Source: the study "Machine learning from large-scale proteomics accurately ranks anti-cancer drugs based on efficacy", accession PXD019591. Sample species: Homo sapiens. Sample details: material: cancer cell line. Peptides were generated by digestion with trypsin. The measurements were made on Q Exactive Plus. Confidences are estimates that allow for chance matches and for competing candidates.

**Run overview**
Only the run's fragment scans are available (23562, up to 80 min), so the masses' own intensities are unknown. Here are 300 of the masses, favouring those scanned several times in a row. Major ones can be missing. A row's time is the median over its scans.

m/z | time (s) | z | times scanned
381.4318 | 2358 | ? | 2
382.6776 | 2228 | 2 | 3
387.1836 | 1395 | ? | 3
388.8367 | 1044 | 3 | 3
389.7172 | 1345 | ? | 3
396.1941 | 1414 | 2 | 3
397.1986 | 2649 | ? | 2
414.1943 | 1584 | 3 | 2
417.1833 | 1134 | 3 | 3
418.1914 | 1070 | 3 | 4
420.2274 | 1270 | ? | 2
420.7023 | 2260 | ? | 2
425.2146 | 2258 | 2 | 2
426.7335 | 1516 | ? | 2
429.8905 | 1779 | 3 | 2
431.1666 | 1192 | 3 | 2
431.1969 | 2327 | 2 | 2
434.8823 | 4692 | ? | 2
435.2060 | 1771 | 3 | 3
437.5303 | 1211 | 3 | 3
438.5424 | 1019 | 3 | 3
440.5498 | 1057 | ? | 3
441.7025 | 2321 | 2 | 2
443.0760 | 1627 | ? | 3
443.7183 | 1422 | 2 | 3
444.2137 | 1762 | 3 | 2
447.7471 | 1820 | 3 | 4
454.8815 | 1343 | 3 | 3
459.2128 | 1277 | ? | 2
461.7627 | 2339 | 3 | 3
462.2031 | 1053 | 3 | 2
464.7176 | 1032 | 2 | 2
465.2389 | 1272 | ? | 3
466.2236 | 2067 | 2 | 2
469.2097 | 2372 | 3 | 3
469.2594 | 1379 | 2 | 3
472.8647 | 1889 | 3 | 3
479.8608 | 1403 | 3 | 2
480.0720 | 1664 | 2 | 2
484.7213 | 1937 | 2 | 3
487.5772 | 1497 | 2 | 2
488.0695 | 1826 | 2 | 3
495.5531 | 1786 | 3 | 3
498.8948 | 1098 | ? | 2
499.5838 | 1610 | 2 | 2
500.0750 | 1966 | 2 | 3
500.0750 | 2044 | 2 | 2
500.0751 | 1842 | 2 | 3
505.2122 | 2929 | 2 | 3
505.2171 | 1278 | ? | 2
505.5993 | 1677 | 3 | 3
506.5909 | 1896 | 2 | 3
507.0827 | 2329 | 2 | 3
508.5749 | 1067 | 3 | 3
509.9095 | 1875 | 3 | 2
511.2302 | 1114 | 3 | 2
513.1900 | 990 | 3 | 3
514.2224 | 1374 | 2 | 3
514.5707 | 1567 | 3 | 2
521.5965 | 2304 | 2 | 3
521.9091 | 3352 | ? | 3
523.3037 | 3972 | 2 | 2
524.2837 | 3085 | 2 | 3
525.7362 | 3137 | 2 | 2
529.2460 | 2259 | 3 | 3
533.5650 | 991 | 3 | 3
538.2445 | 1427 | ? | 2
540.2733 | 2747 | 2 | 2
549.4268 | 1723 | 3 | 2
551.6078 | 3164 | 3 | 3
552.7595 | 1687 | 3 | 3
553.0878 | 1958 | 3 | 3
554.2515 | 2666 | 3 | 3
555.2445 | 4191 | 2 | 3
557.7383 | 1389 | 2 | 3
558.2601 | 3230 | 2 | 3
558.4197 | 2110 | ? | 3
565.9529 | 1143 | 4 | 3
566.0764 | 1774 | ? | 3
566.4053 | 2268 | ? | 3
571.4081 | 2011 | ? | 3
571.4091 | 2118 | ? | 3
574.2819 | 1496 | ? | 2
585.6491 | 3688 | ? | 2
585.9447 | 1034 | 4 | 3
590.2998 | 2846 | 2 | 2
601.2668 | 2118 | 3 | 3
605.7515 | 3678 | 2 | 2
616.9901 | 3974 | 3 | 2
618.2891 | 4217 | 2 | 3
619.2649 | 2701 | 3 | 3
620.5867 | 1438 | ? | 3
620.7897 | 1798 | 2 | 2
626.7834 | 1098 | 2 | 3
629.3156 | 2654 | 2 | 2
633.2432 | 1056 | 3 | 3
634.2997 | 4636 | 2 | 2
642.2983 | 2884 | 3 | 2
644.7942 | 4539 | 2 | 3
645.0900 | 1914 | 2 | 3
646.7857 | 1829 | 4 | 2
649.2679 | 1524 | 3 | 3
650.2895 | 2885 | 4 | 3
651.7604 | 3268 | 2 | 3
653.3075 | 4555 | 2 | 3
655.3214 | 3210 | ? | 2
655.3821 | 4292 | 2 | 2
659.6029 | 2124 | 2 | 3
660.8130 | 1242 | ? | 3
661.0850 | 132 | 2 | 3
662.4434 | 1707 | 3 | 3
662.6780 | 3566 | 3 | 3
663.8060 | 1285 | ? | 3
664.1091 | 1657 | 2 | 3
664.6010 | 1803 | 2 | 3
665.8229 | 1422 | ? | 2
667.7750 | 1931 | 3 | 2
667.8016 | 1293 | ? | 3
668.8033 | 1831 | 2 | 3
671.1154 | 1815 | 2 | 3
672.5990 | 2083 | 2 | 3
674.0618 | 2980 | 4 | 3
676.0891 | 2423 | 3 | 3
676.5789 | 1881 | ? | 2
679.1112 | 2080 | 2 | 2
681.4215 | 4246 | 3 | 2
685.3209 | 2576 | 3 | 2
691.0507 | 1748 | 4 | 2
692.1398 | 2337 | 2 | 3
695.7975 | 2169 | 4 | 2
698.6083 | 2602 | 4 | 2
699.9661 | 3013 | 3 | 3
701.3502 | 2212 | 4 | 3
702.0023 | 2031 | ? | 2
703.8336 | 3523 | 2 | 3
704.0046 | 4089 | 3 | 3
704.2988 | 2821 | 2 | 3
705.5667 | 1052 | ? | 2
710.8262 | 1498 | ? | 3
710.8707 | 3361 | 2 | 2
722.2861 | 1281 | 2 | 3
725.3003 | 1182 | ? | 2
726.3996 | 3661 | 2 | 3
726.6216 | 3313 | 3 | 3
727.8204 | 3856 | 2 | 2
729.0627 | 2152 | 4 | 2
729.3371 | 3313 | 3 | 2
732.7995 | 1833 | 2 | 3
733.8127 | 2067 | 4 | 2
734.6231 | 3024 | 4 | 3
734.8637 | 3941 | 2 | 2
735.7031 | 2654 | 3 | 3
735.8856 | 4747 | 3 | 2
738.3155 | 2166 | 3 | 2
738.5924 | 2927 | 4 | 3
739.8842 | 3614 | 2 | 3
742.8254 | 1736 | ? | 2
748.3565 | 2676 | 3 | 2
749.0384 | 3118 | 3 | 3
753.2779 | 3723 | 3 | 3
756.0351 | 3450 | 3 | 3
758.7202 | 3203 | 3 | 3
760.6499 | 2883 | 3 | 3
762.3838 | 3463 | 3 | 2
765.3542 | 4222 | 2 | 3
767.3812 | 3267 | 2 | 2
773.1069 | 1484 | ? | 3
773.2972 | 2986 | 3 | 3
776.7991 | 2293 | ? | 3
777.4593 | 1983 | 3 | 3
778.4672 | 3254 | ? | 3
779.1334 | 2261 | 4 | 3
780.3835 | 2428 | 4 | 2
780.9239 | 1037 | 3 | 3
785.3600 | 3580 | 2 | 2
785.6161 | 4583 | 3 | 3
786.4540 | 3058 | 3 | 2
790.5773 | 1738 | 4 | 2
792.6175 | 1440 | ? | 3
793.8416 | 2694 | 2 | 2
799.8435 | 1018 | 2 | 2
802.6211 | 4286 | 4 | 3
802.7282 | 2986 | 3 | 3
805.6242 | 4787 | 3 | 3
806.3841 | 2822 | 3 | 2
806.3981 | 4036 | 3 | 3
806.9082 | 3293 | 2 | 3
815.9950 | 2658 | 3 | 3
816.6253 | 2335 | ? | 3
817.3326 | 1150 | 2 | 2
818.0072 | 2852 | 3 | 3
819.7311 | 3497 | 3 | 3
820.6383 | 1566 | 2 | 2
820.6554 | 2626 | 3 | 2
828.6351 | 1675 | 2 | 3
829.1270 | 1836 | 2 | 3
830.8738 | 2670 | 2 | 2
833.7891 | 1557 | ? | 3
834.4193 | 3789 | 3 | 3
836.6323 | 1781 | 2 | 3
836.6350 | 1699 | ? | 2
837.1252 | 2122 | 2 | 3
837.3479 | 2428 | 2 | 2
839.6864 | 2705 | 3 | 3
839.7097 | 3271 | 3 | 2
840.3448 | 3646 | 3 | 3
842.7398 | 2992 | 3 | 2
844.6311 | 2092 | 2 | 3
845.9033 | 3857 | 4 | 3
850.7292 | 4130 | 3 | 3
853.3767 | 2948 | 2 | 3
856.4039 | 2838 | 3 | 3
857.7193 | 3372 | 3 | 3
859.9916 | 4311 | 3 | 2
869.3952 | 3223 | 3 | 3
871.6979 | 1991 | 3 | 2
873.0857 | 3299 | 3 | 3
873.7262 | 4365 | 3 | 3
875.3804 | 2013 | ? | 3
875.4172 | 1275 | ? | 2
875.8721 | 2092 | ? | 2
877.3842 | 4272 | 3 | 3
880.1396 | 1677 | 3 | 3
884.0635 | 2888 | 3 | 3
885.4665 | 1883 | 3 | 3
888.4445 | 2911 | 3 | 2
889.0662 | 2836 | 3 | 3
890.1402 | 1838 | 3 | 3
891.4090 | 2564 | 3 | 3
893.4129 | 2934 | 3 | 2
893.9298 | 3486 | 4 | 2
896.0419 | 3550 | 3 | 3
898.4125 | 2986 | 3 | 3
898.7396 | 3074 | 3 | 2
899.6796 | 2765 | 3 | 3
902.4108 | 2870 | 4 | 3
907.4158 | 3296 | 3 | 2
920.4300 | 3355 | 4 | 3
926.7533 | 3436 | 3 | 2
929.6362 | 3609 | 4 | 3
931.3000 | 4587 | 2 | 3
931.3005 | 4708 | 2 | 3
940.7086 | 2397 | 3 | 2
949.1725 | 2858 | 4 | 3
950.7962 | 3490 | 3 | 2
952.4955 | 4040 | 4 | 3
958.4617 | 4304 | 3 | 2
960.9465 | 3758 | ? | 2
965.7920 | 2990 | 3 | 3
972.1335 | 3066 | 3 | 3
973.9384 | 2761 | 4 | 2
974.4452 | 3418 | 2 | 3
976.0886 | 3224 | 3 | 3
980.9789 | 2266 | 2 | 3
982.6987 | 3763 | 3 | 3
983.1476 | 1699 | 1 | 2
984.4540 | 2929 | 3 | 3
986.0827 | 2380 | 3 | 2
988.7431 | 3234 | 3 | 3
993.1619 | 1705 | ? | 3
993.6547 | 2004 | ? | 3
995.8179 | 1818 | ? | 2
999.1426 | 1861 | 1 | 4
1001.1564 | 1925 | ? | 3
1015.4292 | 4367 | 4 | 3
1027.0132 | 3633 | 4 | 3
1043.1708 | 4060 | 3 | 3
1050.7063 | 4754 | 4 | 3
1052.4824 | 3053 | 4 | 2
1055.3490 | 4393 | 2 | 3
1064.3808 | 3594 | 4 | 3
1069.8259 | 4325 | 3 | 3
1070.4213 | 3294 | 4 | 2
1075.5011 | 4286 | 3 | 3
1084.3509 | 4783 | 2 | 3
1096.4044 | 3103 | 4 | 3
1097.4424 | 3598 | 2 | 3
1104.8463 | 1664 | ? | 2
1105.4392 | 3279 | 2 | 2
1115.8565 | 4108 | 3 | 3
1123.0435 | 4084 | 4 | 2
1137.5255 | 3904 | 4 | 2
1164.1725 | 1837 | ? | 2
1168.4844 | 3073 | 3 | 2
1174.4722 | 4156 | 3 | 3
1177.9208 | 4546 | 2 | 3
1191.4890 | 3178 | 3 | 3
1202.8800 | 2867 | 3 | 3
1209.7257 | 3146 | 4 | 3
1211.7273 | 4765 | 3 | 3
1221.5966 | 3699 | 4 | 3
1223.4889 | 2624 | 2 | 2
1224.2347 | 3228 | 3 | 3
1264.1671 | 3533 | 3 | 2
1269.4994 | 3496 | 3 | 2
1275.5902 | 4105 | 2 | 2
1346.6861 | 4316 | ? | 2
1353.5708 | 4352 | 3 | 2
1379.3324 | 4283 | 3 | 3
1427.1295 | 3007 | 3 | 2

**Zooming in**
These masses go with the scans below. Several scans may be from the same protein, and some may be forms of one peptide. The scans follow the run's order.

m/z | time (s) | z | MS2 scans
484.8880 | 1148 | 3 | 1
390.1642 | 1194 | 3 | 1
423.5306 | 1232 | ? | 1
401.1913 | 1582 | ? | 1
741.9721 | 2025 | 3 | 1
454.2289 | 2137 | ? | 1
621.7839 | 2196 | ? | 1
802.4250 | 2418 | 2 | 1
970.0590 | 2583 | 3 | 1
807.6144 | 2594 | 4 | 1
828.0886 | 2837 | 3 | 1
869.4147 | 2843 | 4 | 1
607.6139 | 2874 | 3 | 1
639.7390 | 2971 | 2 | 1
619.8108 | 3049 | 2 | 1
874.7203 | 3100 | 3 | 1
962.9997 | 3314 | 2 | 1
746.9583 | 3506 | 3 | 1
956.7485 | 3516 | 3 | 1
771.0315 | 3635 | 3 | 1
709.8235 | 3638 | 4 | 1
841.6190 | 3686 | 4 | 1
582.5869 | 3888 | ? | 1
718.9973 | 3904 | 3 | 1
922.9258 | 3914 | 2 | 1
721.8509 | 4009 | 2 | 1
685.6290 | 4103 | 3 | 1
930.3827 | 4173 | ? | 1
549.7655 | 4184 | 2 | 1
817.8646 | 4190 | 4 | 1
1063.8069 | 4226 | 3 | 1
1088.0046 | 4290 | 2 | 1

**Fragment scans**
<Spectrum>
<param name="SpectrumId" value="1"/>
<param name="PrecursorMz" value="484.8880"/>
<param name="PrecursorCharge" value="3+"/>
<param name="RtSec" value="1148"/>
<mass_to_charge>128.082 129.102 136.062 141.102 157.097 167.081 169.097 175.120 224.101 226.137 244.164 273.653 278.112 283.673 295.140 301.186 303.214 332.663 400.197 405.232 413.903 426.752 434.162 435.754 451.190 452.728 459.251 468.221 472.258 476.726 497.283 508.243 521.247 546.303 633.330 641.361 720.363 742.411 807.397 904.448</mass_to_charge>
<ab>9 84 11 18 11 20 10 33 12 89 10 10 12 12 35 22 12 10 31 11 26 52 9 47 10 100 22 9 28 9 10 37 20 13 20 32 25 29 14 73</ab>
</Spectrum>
Assigned peaks: y1 at 175.120, y2 at 303.214, y5 at 546.303, y5++ at 273.653, y6 at 633.330, y7 at 720.363, y8 at 807.397, y9 at 904.448, y9++ at 452.728, b2 at 157.097, y10-NH3++ at 508.243, a2 at 129.102
Peptide candidates:
  VGS[Phospho]PQPSSSGGEKR, 0.99

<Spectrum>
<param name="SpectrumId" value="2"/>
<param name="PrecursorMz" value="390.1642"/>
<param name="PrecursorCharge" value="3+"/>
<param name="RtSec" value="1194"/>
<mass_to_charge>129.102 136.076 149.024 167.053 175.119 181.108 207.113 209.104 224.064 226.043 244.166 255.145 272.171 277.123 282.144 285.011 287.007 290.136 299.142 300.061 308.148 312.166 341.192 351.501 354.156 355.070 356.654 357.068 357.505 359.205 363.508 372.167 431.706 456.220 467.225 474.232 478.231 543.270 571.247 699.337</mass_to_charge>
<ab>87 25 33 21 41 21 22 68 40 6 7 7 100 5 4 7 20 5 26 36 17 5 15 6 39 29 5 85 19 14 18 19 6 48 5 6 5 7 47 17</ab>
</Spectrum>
Assigned peaks: y1 at 175.119, y2 at 272.171, b2 at 209.104, b3 at 372.167, b5++ at 308.148, y2-NH3 at 255.145, y3-H3PO4 at 341.192, y4-H3PO4 at 456.220, y5-H3PO4 at 571.247, y6-H3PO4 at 699.337, y7-H3PO4++ at 431.706, y8-H3PO4++ at 467.225, b3-H2O at 354.156, b5-H2O++ at 299.142, b6-H2O++ at 356.654, a2 at 181.108, precursor-H3PO4+++ at 357.505, internal-AYKD at 478.231, immonium Y at 136.076
Peptide candidates:
  HAYKDDS[Phospho]PR, 0.99

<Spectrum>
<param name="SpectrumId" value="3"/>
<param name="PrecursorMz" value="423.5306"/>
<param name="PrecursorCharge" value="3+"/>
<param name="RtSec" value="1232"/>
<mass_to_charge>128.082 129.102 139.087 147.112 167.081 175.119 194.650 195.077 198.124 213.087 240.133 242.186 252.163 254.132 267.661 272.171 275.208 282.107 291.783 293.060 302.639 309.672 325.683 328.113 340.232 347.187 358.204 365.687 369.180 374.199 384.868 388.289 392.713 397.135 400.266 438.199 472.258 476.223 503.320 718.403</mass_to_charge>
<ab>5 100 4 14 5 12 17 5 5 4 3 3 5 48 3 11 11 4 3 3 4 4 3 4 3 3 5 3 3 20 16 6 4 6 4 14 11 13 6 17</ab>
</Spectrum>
Assigned peaks: y1 at 147.112, y2 at 275.208, y3 at 388.289, y3++ at 194.650, y4 at 503.320, y4++ at 252.163, y5++ at 309.672, y6++ at 358.204, y1-H2O at 129.102, y7-H3PO4++ at 392.713, b3-H2O at 369.180
Peptide candidates:
  EEKS[Phospho]PDDLKK, 0.99

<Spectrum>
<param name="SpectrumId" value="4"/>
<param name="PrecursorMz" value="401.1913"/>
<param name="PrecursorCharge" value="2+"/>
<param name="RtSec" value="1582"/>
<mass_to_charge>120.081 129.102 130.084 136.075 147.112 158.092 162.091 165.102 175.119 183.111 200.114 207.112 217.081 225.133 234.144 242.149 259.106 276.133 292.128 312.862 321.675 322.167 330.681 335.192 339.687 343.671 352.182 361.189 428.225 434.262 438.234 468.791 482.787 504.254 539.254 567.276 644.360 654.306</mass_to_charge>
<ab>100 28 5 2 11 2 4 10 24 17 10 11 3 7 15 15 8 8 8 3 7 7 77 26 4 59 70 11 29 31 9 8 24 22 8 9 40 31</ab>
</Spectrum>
Assigned peaks: y1 at 147.112, y2 at 234.144, y3 at 335.192, y4 at 434.262, y1-H2O at 129.102
Peptide candidates:
  S[Phospho]SLVTSK, 0.55
  SS[Phospho]LVTSK, 0.35

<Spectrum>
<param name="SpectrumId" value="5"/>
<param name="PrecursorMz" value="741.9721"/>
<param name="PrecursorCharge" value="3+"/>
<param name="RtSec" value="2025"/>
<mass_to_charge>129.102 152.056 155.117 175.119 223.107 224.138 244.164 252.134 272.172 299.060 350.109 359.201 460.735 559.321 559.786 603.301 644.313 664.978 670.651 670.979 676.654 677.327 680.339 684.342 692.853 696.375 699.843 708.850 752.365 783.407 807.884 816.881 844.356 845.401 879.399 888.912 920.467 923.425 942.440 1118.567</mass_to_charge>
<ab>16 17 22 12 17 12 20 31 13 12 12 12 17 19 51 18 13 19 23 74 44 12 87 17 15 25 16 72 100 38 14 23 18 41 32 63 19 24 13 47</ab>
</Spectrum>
Assigned peaks: y1 at 175.119, y2 at 272.172, y3 at 359.201, y5 at 559.321, y6 at 696.375, y7 at 783.407, y8 at 920.467, y8++ at 460.735, y10 at 1118.567, y10++ at 559.786, y11++ at 603.301, y13++ at 680.339, y14++ at 708.850, y15++ at 752.365, y16++ at 816.881, y17++ at 845.401, y18++ at 888.912, y14-H2O++ at 699.843, y16-H2O++ at 807.884, y19-H3PO4++ at 923.425, b3-H3PO4 at 350.109
Peptide candidates:
  S[Phospho]LS[Phospho]SGESGPGSPTHSHSLSPR, 0.95

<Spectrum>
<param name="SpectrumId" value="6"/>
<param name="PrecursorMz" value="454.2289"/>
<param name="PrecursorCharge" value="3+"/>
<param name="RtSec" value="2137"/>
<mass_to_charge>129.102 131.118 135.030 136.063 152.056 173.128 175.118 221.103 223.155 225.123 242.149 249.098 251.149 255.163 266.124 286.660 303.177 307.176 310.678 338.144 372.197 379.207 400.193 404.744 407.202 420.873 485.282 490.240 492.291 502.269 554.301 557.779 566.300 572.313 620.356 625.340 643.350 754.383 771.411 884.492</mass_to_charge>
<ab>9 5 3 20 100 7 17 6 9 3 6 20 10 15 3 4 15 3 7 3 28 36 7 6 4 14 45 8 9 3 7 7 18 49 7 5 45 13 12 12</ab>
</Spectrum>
Assigned peaks: y1 at 175.118, y2 at 303.177, b2 at 242.149, b3 at 379.207, b4 at 492.291, b5++ at 310.678, y3-H3PO4 at 372.197, y4-H3PO4 at 485.282, y5-H3PO4 at 572.313, y5-H3PO4++ at 286.660, y6-H3PO4 at 643.350, y7-H3PO4 at 771.411, y8-H3PO4 at 884.492, b2-NH3 at 225.123, internal-HL-CO at 223.155, internal-HL at 251.149, internal-QH at 266.124
Peptide candidates:
  LQHLQASLS[Phospho]QR, 0.95

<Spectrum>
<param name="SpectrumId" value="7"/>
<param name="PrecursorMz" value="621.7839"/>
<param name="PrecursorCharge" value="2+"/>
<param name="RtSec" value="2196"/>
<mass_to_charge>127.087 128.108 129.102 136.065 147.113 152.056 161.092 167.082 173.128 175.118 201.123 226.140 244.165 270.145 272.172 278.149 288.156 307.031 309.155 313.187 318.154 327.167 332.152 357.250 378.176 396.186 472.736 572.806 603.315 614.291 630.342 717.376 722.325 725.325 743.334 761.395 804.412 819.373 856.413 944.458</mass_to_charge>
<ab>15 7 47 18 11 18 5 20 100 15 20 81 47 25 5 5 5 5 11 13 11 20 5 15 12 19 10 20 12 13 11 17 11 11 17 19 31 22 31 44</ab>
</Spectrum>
Assigned peaks: y1 at 147.113, y2 at 244.165, y3 at 357.250, y6 at 630.342, y7 at 717.376, y8 at 804.412, b2 at 201.123, y1-H2O at 129.102, y10-H3PO4 at 944.458, y10-H3PO4++ at 472.736, b3-H3PO4 at 270.145, a2 at 173.128
Peptide candidates:
  TVS[Phospho]ASSTGDLPK, 0.95

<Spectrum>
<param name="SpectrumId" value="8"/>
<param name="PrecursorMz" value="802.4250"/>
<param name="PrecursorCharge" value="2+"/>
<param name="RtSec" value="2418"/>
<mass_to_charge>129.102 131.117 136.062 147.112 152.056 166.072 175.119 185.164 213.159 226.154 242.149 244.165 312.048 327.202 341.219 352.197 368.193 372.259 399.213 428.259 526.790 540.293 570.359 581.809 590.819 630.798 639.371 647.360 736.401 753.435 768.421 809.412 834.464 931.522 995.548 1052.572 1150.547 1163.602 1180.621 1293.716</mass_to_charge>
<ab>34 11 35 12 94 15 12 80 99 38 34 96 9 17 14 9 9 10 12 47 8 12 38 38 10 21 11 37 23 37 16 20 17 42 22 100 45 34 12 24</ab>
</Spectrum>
Assigned peaks: y1 at 147.112, y2 at 244.165, y3 at 372.259, y5 at 570.359, y11 at 1150.547, b2 at 213.159, y1-H2O at 129.102, y2-H2O at 226.154, y7-H3PO4 at 768.421, y10-H3PO4 at 995.548, y11-H3PO4 at 1052.572, y11-H3PO4++ at 526.790, y12-H3PO4 at 1180.621, y12-H3PO4++ at 590.819, y12-H2O++ at 630.798, y13-H3PO4 at 1293.716, y13-H3PO4++ at 647.360, a2 at 185.164, precursor-H3PO4++ at 753.435, internal-LQ at 242.149, internal-PTK at 327.202, internal-VLQ at 341.219
Peptide candidates:
  IVLQGGGLES[Phospho]PTKPK, 0.99

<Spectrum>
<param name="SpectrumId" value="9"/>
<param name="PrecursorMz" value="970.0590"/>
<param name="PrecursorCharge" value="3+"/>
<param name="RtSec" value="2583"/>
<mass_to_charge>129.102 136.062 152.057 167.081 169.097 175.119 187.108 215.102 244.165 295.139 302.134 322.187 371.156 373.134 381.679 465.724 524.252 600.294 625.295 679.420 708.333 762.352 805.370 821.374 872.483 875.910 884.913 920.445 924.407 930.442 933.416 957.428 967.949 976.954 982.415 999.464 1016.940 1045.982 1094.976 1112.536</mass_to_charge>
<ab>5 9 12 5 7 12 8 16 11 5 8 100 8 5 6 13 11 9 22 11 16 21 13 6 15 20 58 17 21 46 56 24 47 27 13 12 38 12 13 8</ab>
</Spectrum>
Assigned peaks: y1 at 175.119, y2 at 322.187, y5 at 625.295, y6 at 762.352, y6++ at 381.679, y8 at 930.442, y8++ at 465.724, b2 at 215.102, b3 at 302.134, y9-H3PO4 at 999.464, y11-H3PO4++ at 600.294, y13-H3PO4++ at 708.333, y16-H3PO4++ at 884.913, y18-H3PO4++ at 1016.940, b4-H2O at 371.156, a2 at 187.108, internal-PA at 169.097
Peptide candidates:
  VDSSTNSSPS[Phospho]PQQSESLS[Phospho]PAHTSDFR, 0.55
  VDSSTNSS[Phospho]PSPQQSESLS[Phospho]PAHTSDFR, 0.30
  VDSSTNS[Phospho]SPSPQQSESLS[Phospho]PAHTSDFR, 0.10

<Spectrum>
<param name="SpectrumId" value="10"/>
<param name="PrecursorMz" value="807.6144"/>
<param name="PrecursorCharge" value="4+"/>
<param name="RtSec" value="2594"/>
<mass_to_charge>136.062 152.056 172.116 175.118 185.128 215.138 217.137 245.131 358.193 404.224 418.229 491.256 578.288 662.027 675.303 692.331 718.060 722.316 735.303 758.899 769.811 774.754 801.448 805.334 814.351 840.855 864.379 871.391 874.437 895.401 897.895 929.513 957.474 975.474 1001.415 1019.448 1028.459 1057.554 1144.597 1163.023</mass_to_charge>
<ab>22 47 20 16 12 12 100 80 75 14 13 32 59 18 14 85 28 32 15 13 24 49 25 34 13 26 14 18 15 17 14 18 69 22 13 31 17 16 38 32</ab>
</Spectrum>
Assigned peaks: y1 at 175.118, y4 at 404.224, y5 at 491.256, y6 at 578.288, y7 at 692.331, b2 at 245.131, b21++ at 1028.459, y7-NH3 at 675.303, y9-H3PO4 at 874.437, b21-H2O++ at 1019.448, b24-H3PO4++ at 1163.023, a2 at 217.137, internal-LA at 185.128
Peptide candidates:
  MLLAAGSAASGNNHRDDDTASVTS[Phospho]LNSSATGR, 0.80
  MLLAAGSAASGNNHRDDDTASVT[Phospho]SLNSSATGR, 0.05

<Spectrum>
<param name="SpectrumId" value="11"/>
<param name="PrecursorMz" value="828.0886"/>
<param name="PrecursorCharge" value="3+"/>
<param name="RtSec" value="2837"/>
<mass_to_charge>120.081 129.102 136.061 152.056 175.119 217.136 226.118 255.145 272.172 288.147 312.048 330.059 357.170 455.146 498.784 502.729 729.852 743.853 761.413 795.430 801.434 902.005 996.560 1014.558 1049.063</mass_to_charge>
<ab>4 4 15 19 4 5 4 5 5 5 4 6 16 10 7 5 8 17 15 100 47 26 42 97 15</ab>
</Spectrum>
Assigned peaks: y1 at 175.119, y2 at 272.172, y10 at 996.560, y10++ at 498.784, y19++ at 902.005, y21++ at 1014.558, b2 at 288.147, b3 at 455.146, b8++ at 502.729, b14++ at 743.853, y2-NH3 at 255.145, y22-H3PO4++ at 1049.063, b3-H3PO4 at 357.170, precursor-H3PO4+++ at 795.430, internal-PQ at 226.118, immonium F at 120.081
Peptide candidates:
  MRS[Phospho]PQPARPGSAAVPGAAFAPIPR, 0.90

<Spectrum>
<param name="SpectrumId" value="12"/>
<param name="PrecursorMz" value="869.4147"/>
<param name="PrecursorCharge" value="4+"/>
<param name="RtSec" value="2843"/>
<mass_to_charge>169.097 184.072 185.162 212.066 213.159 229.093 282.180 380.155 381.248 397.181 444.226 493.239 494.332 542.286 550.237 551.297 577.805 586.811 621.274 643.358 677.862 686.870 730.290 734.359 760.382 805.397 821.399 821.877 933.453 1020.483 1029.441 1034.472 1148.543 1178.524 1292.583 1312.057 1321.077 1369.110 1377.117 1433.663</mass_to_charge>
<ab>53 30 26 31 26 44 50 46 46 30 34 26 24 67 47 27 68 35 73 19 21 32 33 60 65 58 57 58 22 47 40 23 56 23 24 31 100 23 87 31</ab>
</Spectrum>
Assigned peaks: y8 at 760.382, y14++ at 730.290, b8++ at 444.226, b10++ at 551.297, b11++ at 586.811, b12++ at 643.358, b13++ at 686.870, y24-H2O++ at 1178.524, b10-H2O++ at 542.286, b11-H2O++ at 577.805, b13-H2O++ at 677.862
Peptide candidates:
  AQHLHTQALTALSPSTSGLTPTSSC[Carbamidomethyl]S[Phospho]PPSSTSGK, 0.30
  AQHLHTQALTALSPSTSGLTPTSS[Phospho]C[Carbamidomethyl]SPPSSTSGK, 0.05
  AQHLHTQALTALSPSTSGLTPTS[Phospho]SC[Carbamidomethyl]SPPSSTSGK, 0.05
  AQHLHTQALTALS[Phospho]PSTSGLTPTSSC[Carbamidomethyl]SPPSSTSGK, 0.05

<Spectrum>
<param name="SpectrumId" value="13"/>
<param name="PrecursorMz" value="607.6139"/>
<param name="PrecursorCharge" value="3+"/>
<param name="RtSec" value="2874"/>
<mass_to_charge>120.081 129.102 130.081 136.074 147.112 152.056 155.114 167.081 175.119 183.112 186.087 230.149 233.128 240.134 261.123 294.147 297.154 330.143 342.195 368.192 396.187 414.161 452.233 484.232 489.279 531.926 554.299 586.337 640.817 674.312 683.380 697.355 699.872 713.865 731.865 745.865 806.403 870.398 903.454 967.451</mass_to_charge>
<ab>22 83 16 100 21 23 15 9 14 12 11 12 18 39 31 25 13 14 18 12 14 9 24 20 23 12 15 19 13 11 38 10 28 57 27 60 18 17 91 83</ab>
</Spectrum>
Assigned peaks: y1 at 147.112, y2 at 294.147, y4 at 554.299, y8 at 870.398, y9 at 967.451, y9++ at 484.232, y12++ at 640.817, y13++ at 697.355, b2 at 261.123, y1-H2O at 129.102, y2-CH4SO at 230.149, y8-CH4SO at 806.403, y9-CH4SO at 903.454, y9-CH4SO++ at 452.233, y14-H3PO4++ at 731.865, b3-H3PO4 at 330.143, a2 at 233.128, internal-PGGSD at 414.161, immonium F at 120.081, immonium Y at 136.074
Peptide candidates:
  YPS[Phospho]LGQKPGGSDFLM[Oxidation]K, 0.99

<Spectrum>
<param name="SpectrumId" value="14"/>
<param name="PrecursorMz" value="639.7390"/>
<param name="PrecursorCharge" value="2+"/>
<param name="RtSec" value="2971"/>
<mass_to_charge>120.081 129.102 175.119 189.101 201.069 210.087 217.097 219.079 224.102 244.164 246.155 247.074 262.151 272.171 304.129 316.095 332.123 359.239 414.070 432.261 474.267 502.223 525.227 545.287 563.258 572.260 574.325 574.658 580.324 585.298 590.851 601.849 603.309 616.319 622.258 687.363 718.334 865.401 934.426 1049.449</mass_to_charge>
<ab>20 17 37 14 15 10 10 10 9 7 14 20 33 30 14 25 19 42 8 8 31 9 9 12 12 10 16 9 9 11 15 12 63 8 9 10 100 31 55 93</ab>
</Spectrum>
Assigned peaks: y1 at 175.119, y2 at 246.155, y3 at 359.239, y4 at 474.267, y5 at 603.309, y6 at 718.334, y7 at 865.401, b2 at 247.074, b3 at 414.070, y5-H2O at 585.298, y8-H3PO4 at 934.426, y9-H3PO4 at 1049.449, y9-H3PO4++ at 525.227, b3-H3PO4 at 316.095, a2 at 219.079, immonium F at 120.081
Peptide candidates:
  MDS[Phospho]FDEDLAR, 0.99

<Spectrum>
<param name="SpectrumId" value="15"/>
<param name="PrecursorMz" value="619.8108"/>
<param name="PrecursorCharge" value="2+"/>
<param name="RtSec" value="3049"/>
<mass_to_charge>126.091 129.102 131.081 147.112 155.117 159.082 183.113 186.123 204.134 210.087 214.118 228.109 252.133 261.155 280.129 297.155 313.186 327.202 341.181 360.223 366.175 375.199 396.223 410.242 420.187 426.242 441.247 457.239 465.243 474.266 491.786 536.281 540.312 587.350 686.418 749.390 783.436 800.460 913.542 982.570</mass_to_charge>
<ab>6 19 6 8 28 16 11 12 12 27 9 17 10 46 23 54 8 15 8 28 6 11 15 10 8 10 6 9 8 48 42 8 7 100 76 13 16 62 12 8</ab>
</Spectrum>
Assigned peaks: y1 at 147.112, y2 at 204.134, y3 at 261.155, y4 at 360.223, y5 at 474.266, y6 at 587.350, y7 at 686.418, y8 at 800.460, y9 at 913.542, y1-H2O at 129.102, y2-H2O at 186.123, y5-NH3 at 457.239, y8-NH3 at 783.436, y10-H3PO4 at 982.570, y10-H3PO4++ at 491.786, b4-H3PO4 at 341.181, a2 at 131.081, internal-NV at 214.118, internal-LNV at 327.202, internal-NVLN at 441.247
Peptide candidates:
  ASS[Phospho]LNVLNVGGK, 0.80
  AS[Phospho]SLNVLNVGGK, 0.20

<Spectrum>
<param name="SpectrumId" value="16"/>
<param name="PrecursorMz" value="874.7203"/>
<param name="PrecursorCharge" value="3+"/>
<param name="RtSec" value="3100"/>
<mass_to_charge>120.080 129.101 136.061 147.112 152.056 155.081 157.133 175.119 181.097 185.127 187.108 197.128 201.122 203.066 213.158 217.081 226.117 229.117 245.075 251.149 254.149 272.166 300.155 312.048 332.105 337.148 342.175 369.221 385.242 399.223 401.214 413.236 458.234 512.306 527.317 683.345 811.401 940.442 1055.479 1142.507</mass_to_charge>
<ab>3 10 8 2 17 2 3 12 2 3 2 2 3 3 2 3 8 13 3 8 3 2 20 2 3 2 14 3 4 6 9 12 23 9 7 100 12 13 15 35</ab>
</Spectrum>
Assigned peaks: y1 at 175.119, y3 at 401.214, y4 at 458.234, y6 at 683.345, y6++ at 342.175, y7 at 811.401, y8 at 940.442, y9 at 1055.479, y10 at 1142.507, b2 at 229.117, b3 at 300.155, b4 at 413.236, b5 at 512.306, a2 at 201.122, a4 at 385.242, internal-GP at 155.081, internal-AI-CO at 157.133, internal-AI at 185.127, internal-VS at 187.108, internal-SD at 203.066, internal-IV at 213.158, internal-TD at 217.081, internal-QP at 226.117, internal-DE at 245.075, internal-SDE at 332.105
Peptide candidates:
  VEAIVIS[Phospho]DEETDVSDEQPQGPER, 0.55
  VEAIVISDEET[Phospho]DVSDEQPQGPER, 0.45

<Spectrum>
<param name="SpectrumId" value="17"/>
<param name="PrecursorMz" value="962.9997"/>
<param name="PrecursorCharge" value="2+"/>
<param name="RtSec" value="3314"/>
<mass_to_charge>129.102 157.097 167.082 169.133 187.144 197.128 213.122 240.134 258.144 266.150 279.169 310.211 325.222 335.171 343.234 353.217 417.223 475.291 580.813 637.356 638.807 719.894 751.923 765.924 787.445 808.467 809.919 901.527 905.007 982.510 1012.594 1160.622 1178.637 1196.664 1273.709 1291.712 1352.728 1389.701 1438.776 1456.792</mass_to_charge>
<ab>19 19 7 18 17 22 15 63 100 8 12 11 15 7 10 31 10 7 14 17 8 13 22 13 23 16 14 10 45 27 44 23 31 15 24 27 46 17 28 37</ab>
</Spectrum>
Assigned peaks: y2 at 279.169, y4 at 475.291, b2 at 157.097, b3 at 258.144, b7 at 787.445, b9 at 1012.594, y13-H3PO4 at 1456.792, b3-H2O at 240.134, b4-H2O at 353.217, b13-H3PO4 at 1352.728, a2 at 129.102, internal-PV-CO at 169.133, internal-PV at 197.128, internal-PVI at 310.211, internal-PYR at 417.223
Peptide candidates:
  GVTIPYRPKPSSS[Phospho]PVIF, 0.80
  GVTIPYRPKPSS[Phospho]SPVIF, 0.15
  GVTIPYRPKPS[Phospho]SSPVIF, 0.05

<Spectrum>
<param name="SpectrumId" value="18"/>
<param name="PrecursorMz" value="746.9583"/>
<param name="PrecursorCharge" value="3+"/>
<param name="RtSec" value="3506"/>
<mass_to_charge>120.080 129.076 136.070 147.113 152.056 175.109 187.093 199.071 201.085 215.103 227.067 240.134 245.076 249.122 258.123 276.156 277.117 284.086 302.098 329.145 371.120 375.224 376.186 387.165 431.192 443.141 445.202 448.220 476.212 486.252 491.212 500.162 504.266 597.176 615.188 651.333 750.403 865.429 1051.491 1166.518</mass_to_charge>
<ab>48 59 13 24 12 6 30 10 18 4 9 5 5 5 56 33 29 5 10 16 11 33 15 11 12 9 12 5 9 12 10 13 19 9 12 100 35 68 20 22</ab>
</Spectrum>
Assigned peaks: y1 at 147.113, y2 at 276.156, y3 at 375.224, y4 at 504.266, y5 at 651.333, y6 at 750.403, y7 at 865.429, y9 at 1051.491, y10 at 1166.518, b4 at 329.145, b5 at 476.212, y4-H2O at 486.252, a5 at 448.220, internal-AE at 201.085, internal-DV at 215.103, internal-ED-H2O at 227.067, internal-ED at 245.076, internal-FE-CO at 249.122, internal-FE at 277.117, internal-EDG-H2O at 284.086, internal-EDG at 302.098, internal-VFE at 376.186, internal-EDVF at 491.212, immonium F at 120.080
Peptide candidates:
  GAEAFGDS[Phospho]EEDGEDVFEVEK, 0.99

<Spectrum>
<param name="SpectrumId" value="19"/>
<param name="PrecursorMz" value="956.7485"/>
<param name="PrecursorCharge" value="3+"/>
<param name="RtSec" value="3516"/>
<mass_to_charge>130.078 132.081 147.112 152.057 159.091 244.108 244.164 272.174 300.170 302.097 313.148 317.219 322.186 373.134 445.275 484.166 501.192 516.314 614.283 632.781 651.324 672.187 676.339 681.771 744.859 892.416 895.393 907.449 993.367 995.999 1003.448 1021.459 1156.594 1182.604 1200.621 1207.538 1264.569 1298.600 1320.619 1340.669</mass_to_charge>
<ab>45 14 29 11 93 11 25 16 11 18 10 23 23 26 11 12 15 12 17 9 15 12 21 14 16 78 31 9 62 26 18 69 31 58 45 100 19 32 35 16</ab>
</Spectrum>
Assigned peaks: y1 at 147.112, y3 at 317.219, y4 at 445.275, y5 at 516.314, y6 at 676.339, y8 at 892.416, y9 at 1021.459, y10 at 1207.538, y11 at 1320.619, b3 at 322.186, b8 at 993.367, b12++ at 681.771, y9-H2O at 1003.448, b6-H3PO4 at 651.324, b8-H3PO4 at 895.393, b12-H3PO4++ at 632.781, internal-GW at 244.108, internal-WL-CO at 272.174, internal-WL at 300.170, internal-PSQ at 313.148, internal-PS[Phospho]YED at 672.187, immonium W at 159.091
Peptide candidates:
  LAHPS[Phospho]YEDPSQGWLWESEC[Carbamidomethyl]AQAVK, 0.99

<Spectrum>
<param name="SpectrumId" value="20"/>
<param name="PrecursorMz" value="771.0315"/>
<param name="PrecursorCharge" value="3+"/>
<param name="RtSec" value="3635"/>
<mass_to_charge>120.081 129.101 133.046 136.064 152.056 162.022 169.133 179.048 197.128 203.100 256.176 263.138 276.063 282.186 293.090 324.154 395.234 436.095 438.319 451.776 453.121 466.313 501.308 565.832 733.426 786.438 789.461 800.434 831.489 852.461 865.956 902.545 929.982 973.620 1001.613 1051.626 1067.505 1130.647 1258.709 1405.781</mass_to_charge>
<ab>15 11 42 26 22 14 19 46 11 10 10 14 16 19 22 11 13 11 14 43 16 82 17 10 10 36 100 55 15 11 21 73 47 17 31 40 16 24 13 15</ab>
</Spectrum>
Assigned peaks: y1 at 179.048, y2 at 293.090, y3 at 453.121, b2 at 256.176, b4 at 466.313, b5++ at 282.186, b7 at 789.461, b7++ at 395.234, b8 at 902.545, b8++ at 451.776, b9 at 1001.613, b9++ at 501.308, b10 at 1130.647, b10++ at 565.832, b11 at 1258.709, b12 at 1405.781, b14++ at 800.434, b15++ at 865.956, b16++ at 929.982, y2-NH3 at 276.063, y3-NH3 at 436.095, b2-NH3++ at 120.081, a4 at 438.319, a9 at 973.620, internal-VP-CO at 169.133, internal-VP at 197.128, internal-PPE at 324.154
Peptide candidates:
  RVPLPPELVEQFGHMQC[Carbamidomethyl]NC[Carbamidomethyl], 0.99

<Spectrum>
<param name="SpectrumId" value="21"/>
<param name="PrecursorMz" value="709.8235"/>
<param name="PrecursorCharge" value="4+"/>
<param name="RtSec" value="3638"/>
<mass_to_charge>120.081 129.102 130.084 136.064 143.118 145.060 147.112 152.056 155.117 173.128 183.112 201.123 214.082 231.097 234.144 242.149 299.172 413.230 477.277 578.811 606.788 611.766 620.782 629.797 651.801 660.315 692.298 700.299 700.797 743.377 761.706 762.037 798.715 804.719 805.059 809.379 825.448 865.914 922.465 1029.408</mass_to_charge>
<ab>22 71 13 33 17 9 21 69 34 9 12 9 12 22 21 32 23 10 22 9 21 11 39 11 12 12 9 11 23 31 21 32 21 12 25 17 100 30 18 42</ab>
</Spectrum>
Assigned peaks: y1 at 147.112, y2 at 234.144, y7 at 825.448, y7++ at 413.230, y8++ at 477.277, y14++ at 809.379, y15++ at 865.914, y16++ at 922.465, y20+++ at 761.706, y21+++ at 804.719, b2 at 145.060, y1-H2O at 129.102, y1-NH3 at 130.084, b3-H3PO4 at 214.082, immonium F at 120.081, y20+++ isotope at 762.037, y21+++ isotope at 805.059
Peptide candidates:
  SGS[Phospho]LESQSHLLSEMDSDKPFFSLSK, 0.45
  SGSLES[Phospho]QSHLLSEMDSDKPFFSLSK, 0.25
  SGSLESQS[Phospho]HLLSEMDSDKPFFSLSK, 0.10
  S[Phospho]GSLESQSHLLSEMDSDKPFFSLSK, 0.05

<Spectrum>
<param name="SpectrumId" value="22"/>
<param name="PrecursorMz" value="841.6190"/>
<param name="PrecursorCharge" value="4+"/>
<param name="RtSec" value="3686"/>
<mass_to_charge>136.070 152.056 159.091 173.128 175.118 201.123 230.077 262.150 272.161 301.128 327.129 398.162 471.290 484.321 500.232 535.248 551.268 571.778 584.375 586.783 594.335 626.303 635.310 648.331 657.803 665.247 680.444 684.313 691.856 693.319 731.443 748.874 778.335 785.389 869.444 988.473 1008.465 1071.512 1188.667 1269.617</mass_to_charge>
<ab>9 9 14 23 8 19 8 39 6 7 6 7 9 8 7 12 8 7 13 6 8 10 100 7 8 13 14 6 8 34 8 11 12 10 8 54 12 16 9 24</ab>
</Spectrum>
Assigned peaks: y1 at 175.118, y2 at 262.150, y5 at 535.248, y6 at 648.331, y7 at 785.389, y10++ at 551.268, y11++ at 586.783, y12 at 1269.617, y12++ at 635.310, y13++ at 691.856, y14++ at 748.874, b5 at 471.290, b6 at 584.375, b7 at 731.443, y12-H2O++ at 626.303, internal-SAL at 272.161, internal-WN at 301.128, immonium W at 159.091
Peptide candidates:
  KASALLFS[Phospho]S[Phospho]DEEDQWNIPASQTHLASDSR, 0.90

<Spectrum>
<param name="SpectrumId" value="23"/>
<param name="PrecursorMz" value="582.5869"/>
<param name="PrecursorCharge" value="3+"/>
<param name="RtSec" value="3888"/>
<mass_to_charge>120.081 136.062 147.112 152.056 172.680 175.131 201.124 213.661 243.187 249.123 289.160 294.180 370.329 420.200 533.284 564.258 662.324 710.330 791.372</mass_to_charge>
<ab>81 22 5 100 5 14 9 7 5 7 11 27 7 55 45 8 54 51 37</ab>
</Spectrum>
Assigned peaks: y2 at 289.160, y3 at 420.200, y4 at 533.284, y5 at 662.324, y6 at 791.372, b3-H3PO4 at 294.180, b7-H3PO4 at 710.330, internal-LS at 201.124, immonium F at 120.081
Peptide candidates:
  T[Phospho]PLSEAEFEEIMNR, 0.95

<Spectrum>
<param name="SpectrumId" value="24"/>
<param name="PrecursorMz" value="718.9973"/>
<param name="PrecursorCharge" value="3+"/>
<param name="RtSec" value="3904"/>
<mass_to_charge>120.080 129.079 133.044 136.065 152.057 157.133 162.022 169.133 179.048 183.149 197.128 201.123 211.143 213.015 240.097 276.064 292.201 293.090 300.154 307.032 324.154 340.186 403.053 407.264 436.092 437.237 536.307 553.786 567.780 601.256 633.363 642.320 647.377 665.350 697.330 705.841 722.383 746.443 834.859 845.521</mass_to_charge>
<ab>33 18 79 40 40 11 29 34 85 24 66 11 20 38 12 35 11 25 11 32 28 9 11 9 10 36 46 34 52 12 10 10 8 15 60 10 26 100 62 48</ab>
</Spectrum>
Compared with scan 20, this peptide measures about 156.10 Da lighter. Recurring here: scan 20's y1 and y2. Moved by the same mass, divided by the ion's charge: scan 20's b7 to 633.363 (b6 here), b8 to 746.443 (b7 here), b14++ to 722.383 (b13++ here).
Assigned peaks: y1 at 179.048, y2 at 293.090, b2 at 197.128, b4 at 407.264, b6 at 633.363, b7 at 746.443, b13++ at 722.383, y2-NH3 at 276.064, y3-NH3 at 436.092, b3-H2O at 292.201, a2 at 169.133, internal-PPE at 324.154, internal-PEL at 340.186, internal-LPPE at 437.237, internal-PPELV at 536.307, internal-PLPPEL at 647.377, internal-PPELVE at 665.350, immonium F at 120.080, immonium C(cam) at 133.044
Peptide candidates:
  VPLPPELVEQFGHMQC[Carbamidomethyl]NC[Carbamidomethyl], 0.90

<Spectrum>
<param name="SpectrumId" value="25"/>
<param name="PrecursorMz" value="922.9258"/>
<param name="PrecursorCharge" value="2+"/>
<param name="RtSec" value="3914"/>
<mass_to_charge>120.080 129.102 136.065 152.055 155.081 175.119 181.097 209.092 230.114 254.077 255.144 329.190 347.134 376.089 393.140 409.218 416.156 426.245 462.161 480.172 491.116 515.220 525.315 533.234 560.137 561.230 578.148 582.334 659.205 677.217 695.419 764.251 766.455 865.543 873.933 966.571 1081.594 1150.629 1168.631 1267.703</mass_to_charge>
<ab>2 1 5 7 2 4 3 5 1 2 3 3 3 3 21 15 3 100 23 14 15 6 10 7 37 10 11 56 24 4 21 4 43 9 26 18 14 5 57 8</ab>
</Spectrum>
Assigned peaks: y1 at 175.119, y3 at 329.190, y4 at 426.245, y5 at 525.315, y6 at 582.334, y7 at 695.419, y8 at 766.455, y10 at 966.571, y11 at 1081.594, y12 at 1168.631, y13 at 1267.703, b2 at 209.092, b3 at 376.089, b4 at 491.116, b5 at 578.148, b6 at 677.217, b7 at 764.251, y2-NH3 at 255.144, y4-NH3 at 409.218, y12-H2O at 1150.629, b4-H3PO4 at 393.140, b5-H3PO4 at 480.172, b5-H2O at 560.137, b6-H2O at 659.205, a2 at 181.097, precursor-H3PO4++ at 873.933, internal-PG at 155.081
Peptide candidates:
  [Gln->pyro-Glu]-QPS[Phospho]DSVSDTVALGVPGPR, 0.99

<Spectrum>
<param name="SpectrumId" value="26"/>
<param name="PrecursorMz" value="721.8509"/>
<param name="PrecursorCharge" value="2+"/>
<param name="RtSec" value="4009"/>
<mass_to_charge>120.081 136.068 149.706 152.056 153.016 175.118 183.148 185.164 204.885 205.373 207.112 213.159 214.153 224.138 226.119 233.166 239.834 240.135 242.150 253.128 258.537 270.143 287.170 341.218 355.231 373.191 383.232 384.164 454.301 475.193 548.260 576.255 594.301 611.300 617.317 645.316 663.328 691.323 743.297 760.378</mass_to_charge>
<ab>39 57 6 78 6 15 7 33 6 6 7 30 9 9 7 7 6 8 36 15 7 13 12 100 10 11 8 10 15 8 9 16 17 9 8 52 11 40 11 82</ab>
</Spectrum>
Assigned peaks: y2 at 253.128, y3 at 384.164, y5 at 594.301, b2 at 213.159, b3 at 341.218, b4 at 454.301, y6-H3PO4 at 663.328, y6-H2O at 743.297, y7-H3PO4 at 760.378, a2 at 185.164, internal-IQL at 355.231, internal-QLM at 373.191, internal-PS[Phospho]PI at 475.193
Peptide candidates:
  VIQLMPS[Phospho]PIMHP, 0.99

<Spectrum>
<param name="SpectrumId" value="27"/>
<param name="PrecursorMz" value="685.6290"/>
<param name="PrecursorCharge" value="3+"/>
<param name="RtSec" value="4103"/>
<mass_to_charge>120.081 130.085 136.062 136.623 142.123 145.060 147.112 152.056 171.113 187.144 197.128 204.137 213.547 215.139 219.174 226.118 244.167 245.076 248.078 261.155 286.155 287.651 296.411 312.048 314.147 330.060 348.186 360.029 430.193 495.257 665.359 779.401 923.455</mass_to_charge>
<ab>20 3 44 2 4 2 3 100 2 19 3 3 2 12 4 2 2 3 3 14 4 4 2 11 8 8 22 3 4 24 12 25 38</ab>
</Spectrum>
Assigned peaks: y1 at 147.112, y2 at 204.137, y3 at 261.155, y4 at 348.186, y5 at 495.257, y7 at 665.359, y9 at 779.401, y11 at 923.455, b2 at 215.139, y1-NH3 at 130.085, b2-H2O at 197.128, a2 at 187.144, internal-GS at 145.060, internal-GL at 171.113, internal-DE at 245.076, immonium F at 120.081
Peptide candidates:
  LTDEDFS[Phospho]PFGSGGGLFSGGK, 0.90

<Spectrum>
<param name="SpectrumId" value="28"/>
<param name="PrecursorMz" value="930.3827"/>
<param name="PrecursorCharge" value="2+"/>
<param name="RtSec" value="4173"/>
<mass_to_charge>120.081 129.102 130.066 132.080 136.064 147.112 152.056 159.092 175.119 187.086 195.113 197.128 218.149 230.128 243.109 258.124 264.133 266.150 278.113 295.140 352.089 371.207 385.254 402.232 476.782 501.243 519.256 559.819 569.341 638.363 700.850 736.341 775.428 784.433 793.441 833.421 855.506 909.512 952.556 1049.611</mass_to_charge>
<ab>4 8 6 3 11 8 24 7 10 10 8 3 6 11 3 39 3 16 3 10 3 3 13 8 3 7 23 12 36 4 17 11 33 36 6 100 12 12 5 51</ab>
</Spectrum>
Assigned peaks: y1 at 175.119, y3 at 385.254, y5 at 569.341, y6 at 736.341, b2 at 258.124, b3 at 371.207, y6-H3PO4 at 638.363, a2 at 230.128, internal-S[Phospho]PS at 352.089, immonium W at 159.092
Peptide candidates:
  AWLDEDS[Phospho]NLS[Phospho]PSPLR, 0.90

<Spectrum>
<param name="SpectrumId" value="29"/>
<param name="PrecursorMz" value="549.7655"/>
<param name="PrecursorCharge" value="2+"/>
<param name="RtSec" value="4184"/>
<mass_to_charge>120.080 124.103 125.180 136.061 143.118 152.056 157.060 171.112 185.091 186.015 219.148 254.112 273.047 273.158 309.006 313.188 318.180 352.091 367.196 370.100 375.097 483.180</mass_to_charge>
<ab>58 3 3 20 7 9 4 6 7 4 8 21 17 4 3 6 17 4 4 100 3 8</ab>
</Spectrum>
Assigned peaks: y1 at 186.015, y2 at 273.047, y3 at 370.100, y4 at 483.180, b2 at 171.112, b3 at 318.180, y3-H2O at 352.091, a2 at 143.118, internal-PS at 185.091, internal-QAL at 313.188, immonium F at 120.080
Peptide candidates:
  GLFVQALPSS[Phospho], 0.90
  GLFVQALPS[Phospho]S, 0.10

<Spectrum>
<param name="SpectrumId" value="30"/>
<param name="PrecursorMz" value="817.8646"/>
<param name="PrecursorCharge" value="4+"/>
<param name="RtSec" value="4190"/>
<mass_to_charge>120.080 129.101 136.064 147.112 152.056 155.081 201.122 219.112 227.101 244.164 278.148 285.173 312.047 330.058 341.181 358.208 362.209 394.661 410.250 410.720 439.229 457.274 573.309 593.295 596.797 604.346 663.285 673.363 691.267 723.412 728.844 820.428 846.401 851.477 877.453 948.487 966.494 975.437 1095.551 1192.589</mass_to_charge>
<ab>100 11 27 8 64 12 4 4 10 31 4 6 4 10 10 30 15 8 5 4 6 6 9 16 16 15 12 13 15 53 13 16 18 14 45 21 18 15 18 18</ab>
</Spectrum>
Assigned peaks: y1 at 147.112, y2 at 244.164, y3 at 358.208, y4 at 457.274, y5 at 604.346, y8 at 975.437, b12++ at 728.844, y1-H2O at 129.101, y3-NH3 at 341.181, y6-H3PO4 at 673.363, y7-H3PO4 at 820.428, y7-H3PO4++ at 410.720, y8-H3PO4 at 877.453, y8-H3PO4++ at 439.229, y9-H3PO4 at 948.487, y10-H3PO4 at 1095.551, b4-H3PO4 at 410.250, b5-H3PO4 at 573.309, b15-H3PO4++ at 846.401, internal-AF at 219.112, immonium F at 120.080
Peptide candidates:
  ARLS[Phospho]YSDKNLIDSMDQSAFAGFS[Phospho]FVNPK, 0.85
  ARLSYS[Phospho]DKNLIDSMDQSAFAGFS[Phospho]FVNPK, 0.15

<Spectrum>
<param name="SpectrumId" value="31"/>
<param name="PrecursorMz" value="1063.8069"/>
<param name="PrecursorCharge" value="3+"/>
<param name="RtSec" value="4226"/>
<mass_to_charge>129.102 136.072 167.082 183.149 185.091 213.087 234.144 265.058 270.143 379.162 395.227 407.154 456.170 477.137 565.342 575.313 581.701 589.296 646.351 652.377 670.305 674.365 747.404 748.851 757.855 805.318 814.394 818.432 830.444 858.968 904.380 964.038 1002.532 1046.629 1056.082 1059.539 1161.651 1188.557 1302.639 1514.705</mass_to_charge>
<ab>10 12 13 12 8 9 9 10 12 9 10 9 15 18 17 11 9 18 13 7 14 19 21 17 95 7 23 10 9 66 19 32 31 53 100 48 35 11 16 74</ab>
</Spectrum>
Assigned peaks: y2 at 234.144, y6 at 575.313, y7 at 646.351, y8 at 747.404, y9 at 818.432, y12 at 1059.539, y17 at 1514.705, y17++ at 757.855, y18++ at 814.394, y1-H2O at 129.102, y17-H2O++ at 748.851, b7-H3PO4 at 805.318, b8-H3PO4 at 904.380, internal-PS-H2O at 167.082, internal-PS at 185.091, internal-PD at 213.087, internal-S[Phospho]P at 265.058, internal-PDGGE at 456.170
Peptide candidates:
  NYS[Phospho]PTEMVC[Carbamidomethyl]ISSLLPDGGEGPSATANGGLSK, 0.70
  NYSPT[Phospho]EMVC[Carbamidomethyl]ISSLLPDGGEGPSATANGGLSK, 0.20

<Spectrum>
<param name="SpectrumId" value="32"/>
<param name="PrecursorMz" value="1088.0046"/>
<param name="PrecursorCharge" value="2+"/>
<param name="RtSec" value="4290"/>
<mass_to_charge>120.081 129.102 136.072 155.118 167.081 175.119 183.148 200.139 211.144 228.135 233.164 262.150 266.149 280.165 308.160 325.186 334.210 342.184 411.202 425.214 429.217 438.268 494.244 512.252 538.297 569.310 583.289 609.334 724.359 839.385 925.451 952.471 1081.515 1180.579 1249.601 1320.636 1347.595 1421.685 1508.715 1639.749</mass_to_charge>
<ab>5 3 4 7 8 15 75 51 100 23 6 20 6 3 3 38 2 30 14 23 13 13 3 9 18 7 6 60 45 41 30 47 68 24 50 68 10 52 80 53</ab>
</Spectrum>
Assigned peaks: y1 at 175.119, y2 at 262.150, y3 at 425.214, y4 at 538.297, y5 at 609.334, y6 at 724.359, y7 at 839.385, y8 at 952.471, y9 at 1081.515, y10 at 1180.579, b2 at 228.135, b3 at 325.186, b4 at 438.268, b5 at 569.310, y11-H3PO4 at 1249.601, y12-H3PO4 at 1320.636, y13-H3PO4 at 1421.685, y14-H3PO4 at 1508.715, y15-H3PO4 at 1639.749, y17-H3PO4++ at 925.451, b3-NH3 at 308.160, a2 at 200.139, internal-LP-CO at 183.148, internal-LP at 211.144, internal-PIM at 342.184, internal-PIMS at 429.217
Peptide candidates:
  NLPIMSTAS[Phospho]VEIDDALYSR, 0.99

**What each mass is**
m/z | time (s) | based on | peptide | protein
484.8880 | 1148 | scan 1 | VGS[Phospho]PQPSSSGGEKR | RECQL4
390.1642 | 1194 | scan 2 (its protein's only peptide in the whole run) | HAYKDDS[Phospho]PR | AKAP17A (rests on one peptide)
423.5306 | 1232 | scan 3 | EEKS[Phospho]PDDLKK | MPHOSPH8
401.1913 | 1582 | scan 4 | S[Phospho]SLVTSK (site uncertain) | ENSA
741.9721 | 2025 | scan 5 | S[Phospho]LS[Phospho]SGESGPGSPTHSHSLSPR | MAST2
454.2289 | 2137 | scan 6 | LQHLQASLS[Phospho]QR | RECQL4
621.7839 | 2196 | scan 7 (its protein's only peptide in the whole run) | TVS[Phospho]ASSTGDLPK | SRPK2 (rests on one peptide)
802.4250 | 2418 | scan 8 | IVLQGGGLES[Phospho]PTKPK | BARX1
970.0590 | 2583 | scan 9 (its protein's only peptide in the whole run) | VDSSTNSSPS[Phospho]PQQSESLS[Phospho]PAHTSDFR (site uncertain) | BCL7B (rests on one peptide)
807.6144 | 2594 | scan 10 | MLLAAGSAASGNNHRDDDTASVTS[Phospho]LNSSATGR (site uncertain) | TAF1
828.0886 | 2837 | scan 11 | MRS[Phospho]PQPARPGSAAVPGAAFAPIPR | SYNPO
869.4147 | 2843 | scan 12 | AQHLHTQALTALSPSTSGLTPTSSC[Carbamidomethyl]S[Phospho]PPSSTSGK (only a guess) | MAST2, if the peptide is right
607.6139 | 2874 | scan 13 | YPS[Phospho]LGQKPGGSDFLM[Oxidation]K | ENSA
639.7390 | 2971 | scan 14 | MDS[Phospho]FDEDLAR | THRAP3
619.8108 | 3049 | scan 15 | ASS[Phospho]LNVLNVGGK (site uncertain) | KLC1 (or a close relative)
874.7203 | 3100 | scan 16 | VEAIVIS[Phospho]DEETDVSDEQPQGPER (site uncertain) | ZBTB3
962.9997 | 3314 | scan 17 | GVTIPYRPKPSSS[Phospho]PVIF (site uncertain) | PCBP2
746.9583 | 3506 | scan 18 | GAEAFGDS[Phospho]EEDGEDVFEVEK | MPHOSPH8
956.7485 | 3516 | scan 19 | LAHPS[Phospho]YEDPSQGWLWESEC[Carbamidomethyl]AQAVK | MAST2
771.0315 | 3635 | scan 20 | RVPLPPELVEQFGHMQC[Carbamidomethyl]NC[Carbamidomethyl] | NUP155
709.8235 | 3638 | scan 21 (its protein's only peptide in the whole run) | SGS[Phospho]LESQSHLLSEMDSDKPFFSLSK (site uncertain) | FRMD4B (rests on one peptide)
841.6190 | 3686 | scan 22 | KASALLFS[Phospho]S[Phospho]DEEDQWNIPASQTHLASDSR | WASHC2A (or a close relative)
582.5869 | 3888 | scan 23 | T[Phospho]PLSEAEFEEIMNR | CPSF6
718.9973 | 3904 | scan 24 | VPLPPELVEQFGHMQC[Carbamidomethyl]NC[Carbamidomethyl] | NUP155
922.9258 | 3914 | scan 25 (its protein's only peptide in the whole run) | [Gln->pyro-Glu]-QPS[Phospho]DSVSDTVALGVPGPR | PACS2 (rests on one peptide)
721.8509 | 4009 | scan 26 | VIQLMPS[Phospho]PIMHP | ETV6
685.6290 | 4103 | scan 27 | LTDEDFS[Phospho]PFGSGGGLFSGGK | WASHC2A (or a close relative)
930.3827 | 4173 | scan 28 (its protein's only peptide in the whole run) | AWLDEDS[Phospho]NLS[Phospho]PSPLR | INO80B (rests on one peptide)
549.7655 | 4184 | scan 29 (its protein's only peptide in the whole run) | GLFVQALPSS[Phospho] (site uncertain) | RFX1 (rests on one peptide)
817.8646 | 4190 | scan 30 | ARLS[Phospho]YSDKNLIDSMDQSAFAGFS[Phospho]FVNPK (site uncertain) | PRKCD
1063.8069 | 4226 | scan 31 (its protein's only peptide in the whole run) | NYS[Phospho]PTEMVC[Carbamidomethyl]ISSLLPDGGEGPSATANGGLSK (site uncertain) | SELPLG (rests on one peptide)
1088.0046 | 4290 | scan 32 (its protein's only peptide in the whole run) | NLPIMSTAS[Phospho]VEIDDALYSR | UBA6 (rests on one peptide)

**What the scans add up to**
- Scans 1 and 6: 2 peptides of ATP-dependent DNA helicase Q4 (RECQL4, O94761). These scans cover residues 172-182 and 249-262 of its 1208 residues.
- Scans 3 and 18: 2 peptides of M-phase phosphoprotein 8 (MPHOSPH8, Q99549). These scans cover residues 44-63 and 161-170 of its 860 residues.
- Scans 4 and 13: 2 peptides of Alpha-endosulfine (ENSA, O43768). These scans cover residues 41-56 and 108-114 of its 121 residues.
- Scans 5 and 19: 2 peptides of Microtubule-associated serine/threonine-protein kinase 2 (MAST2, Q6P0Q8). These scans cover residues 1254-1274 and 1713-1736 of its 1798 residues. Scan 12 may belong here too.
- Scans 20 and 24: 2 peptides of Nuclear pore complex protein Nup155 (NUP155, O75694). These scans cover residues 86-104 of its 1391 residues.
- Scans 22 and 27: 2 peptides of WASH complex subunit 2A (WASHC2A, Q641Q2). These scans cover residues 346-365 and 612-640 of its 1341 residues. Each could also come from a close relative.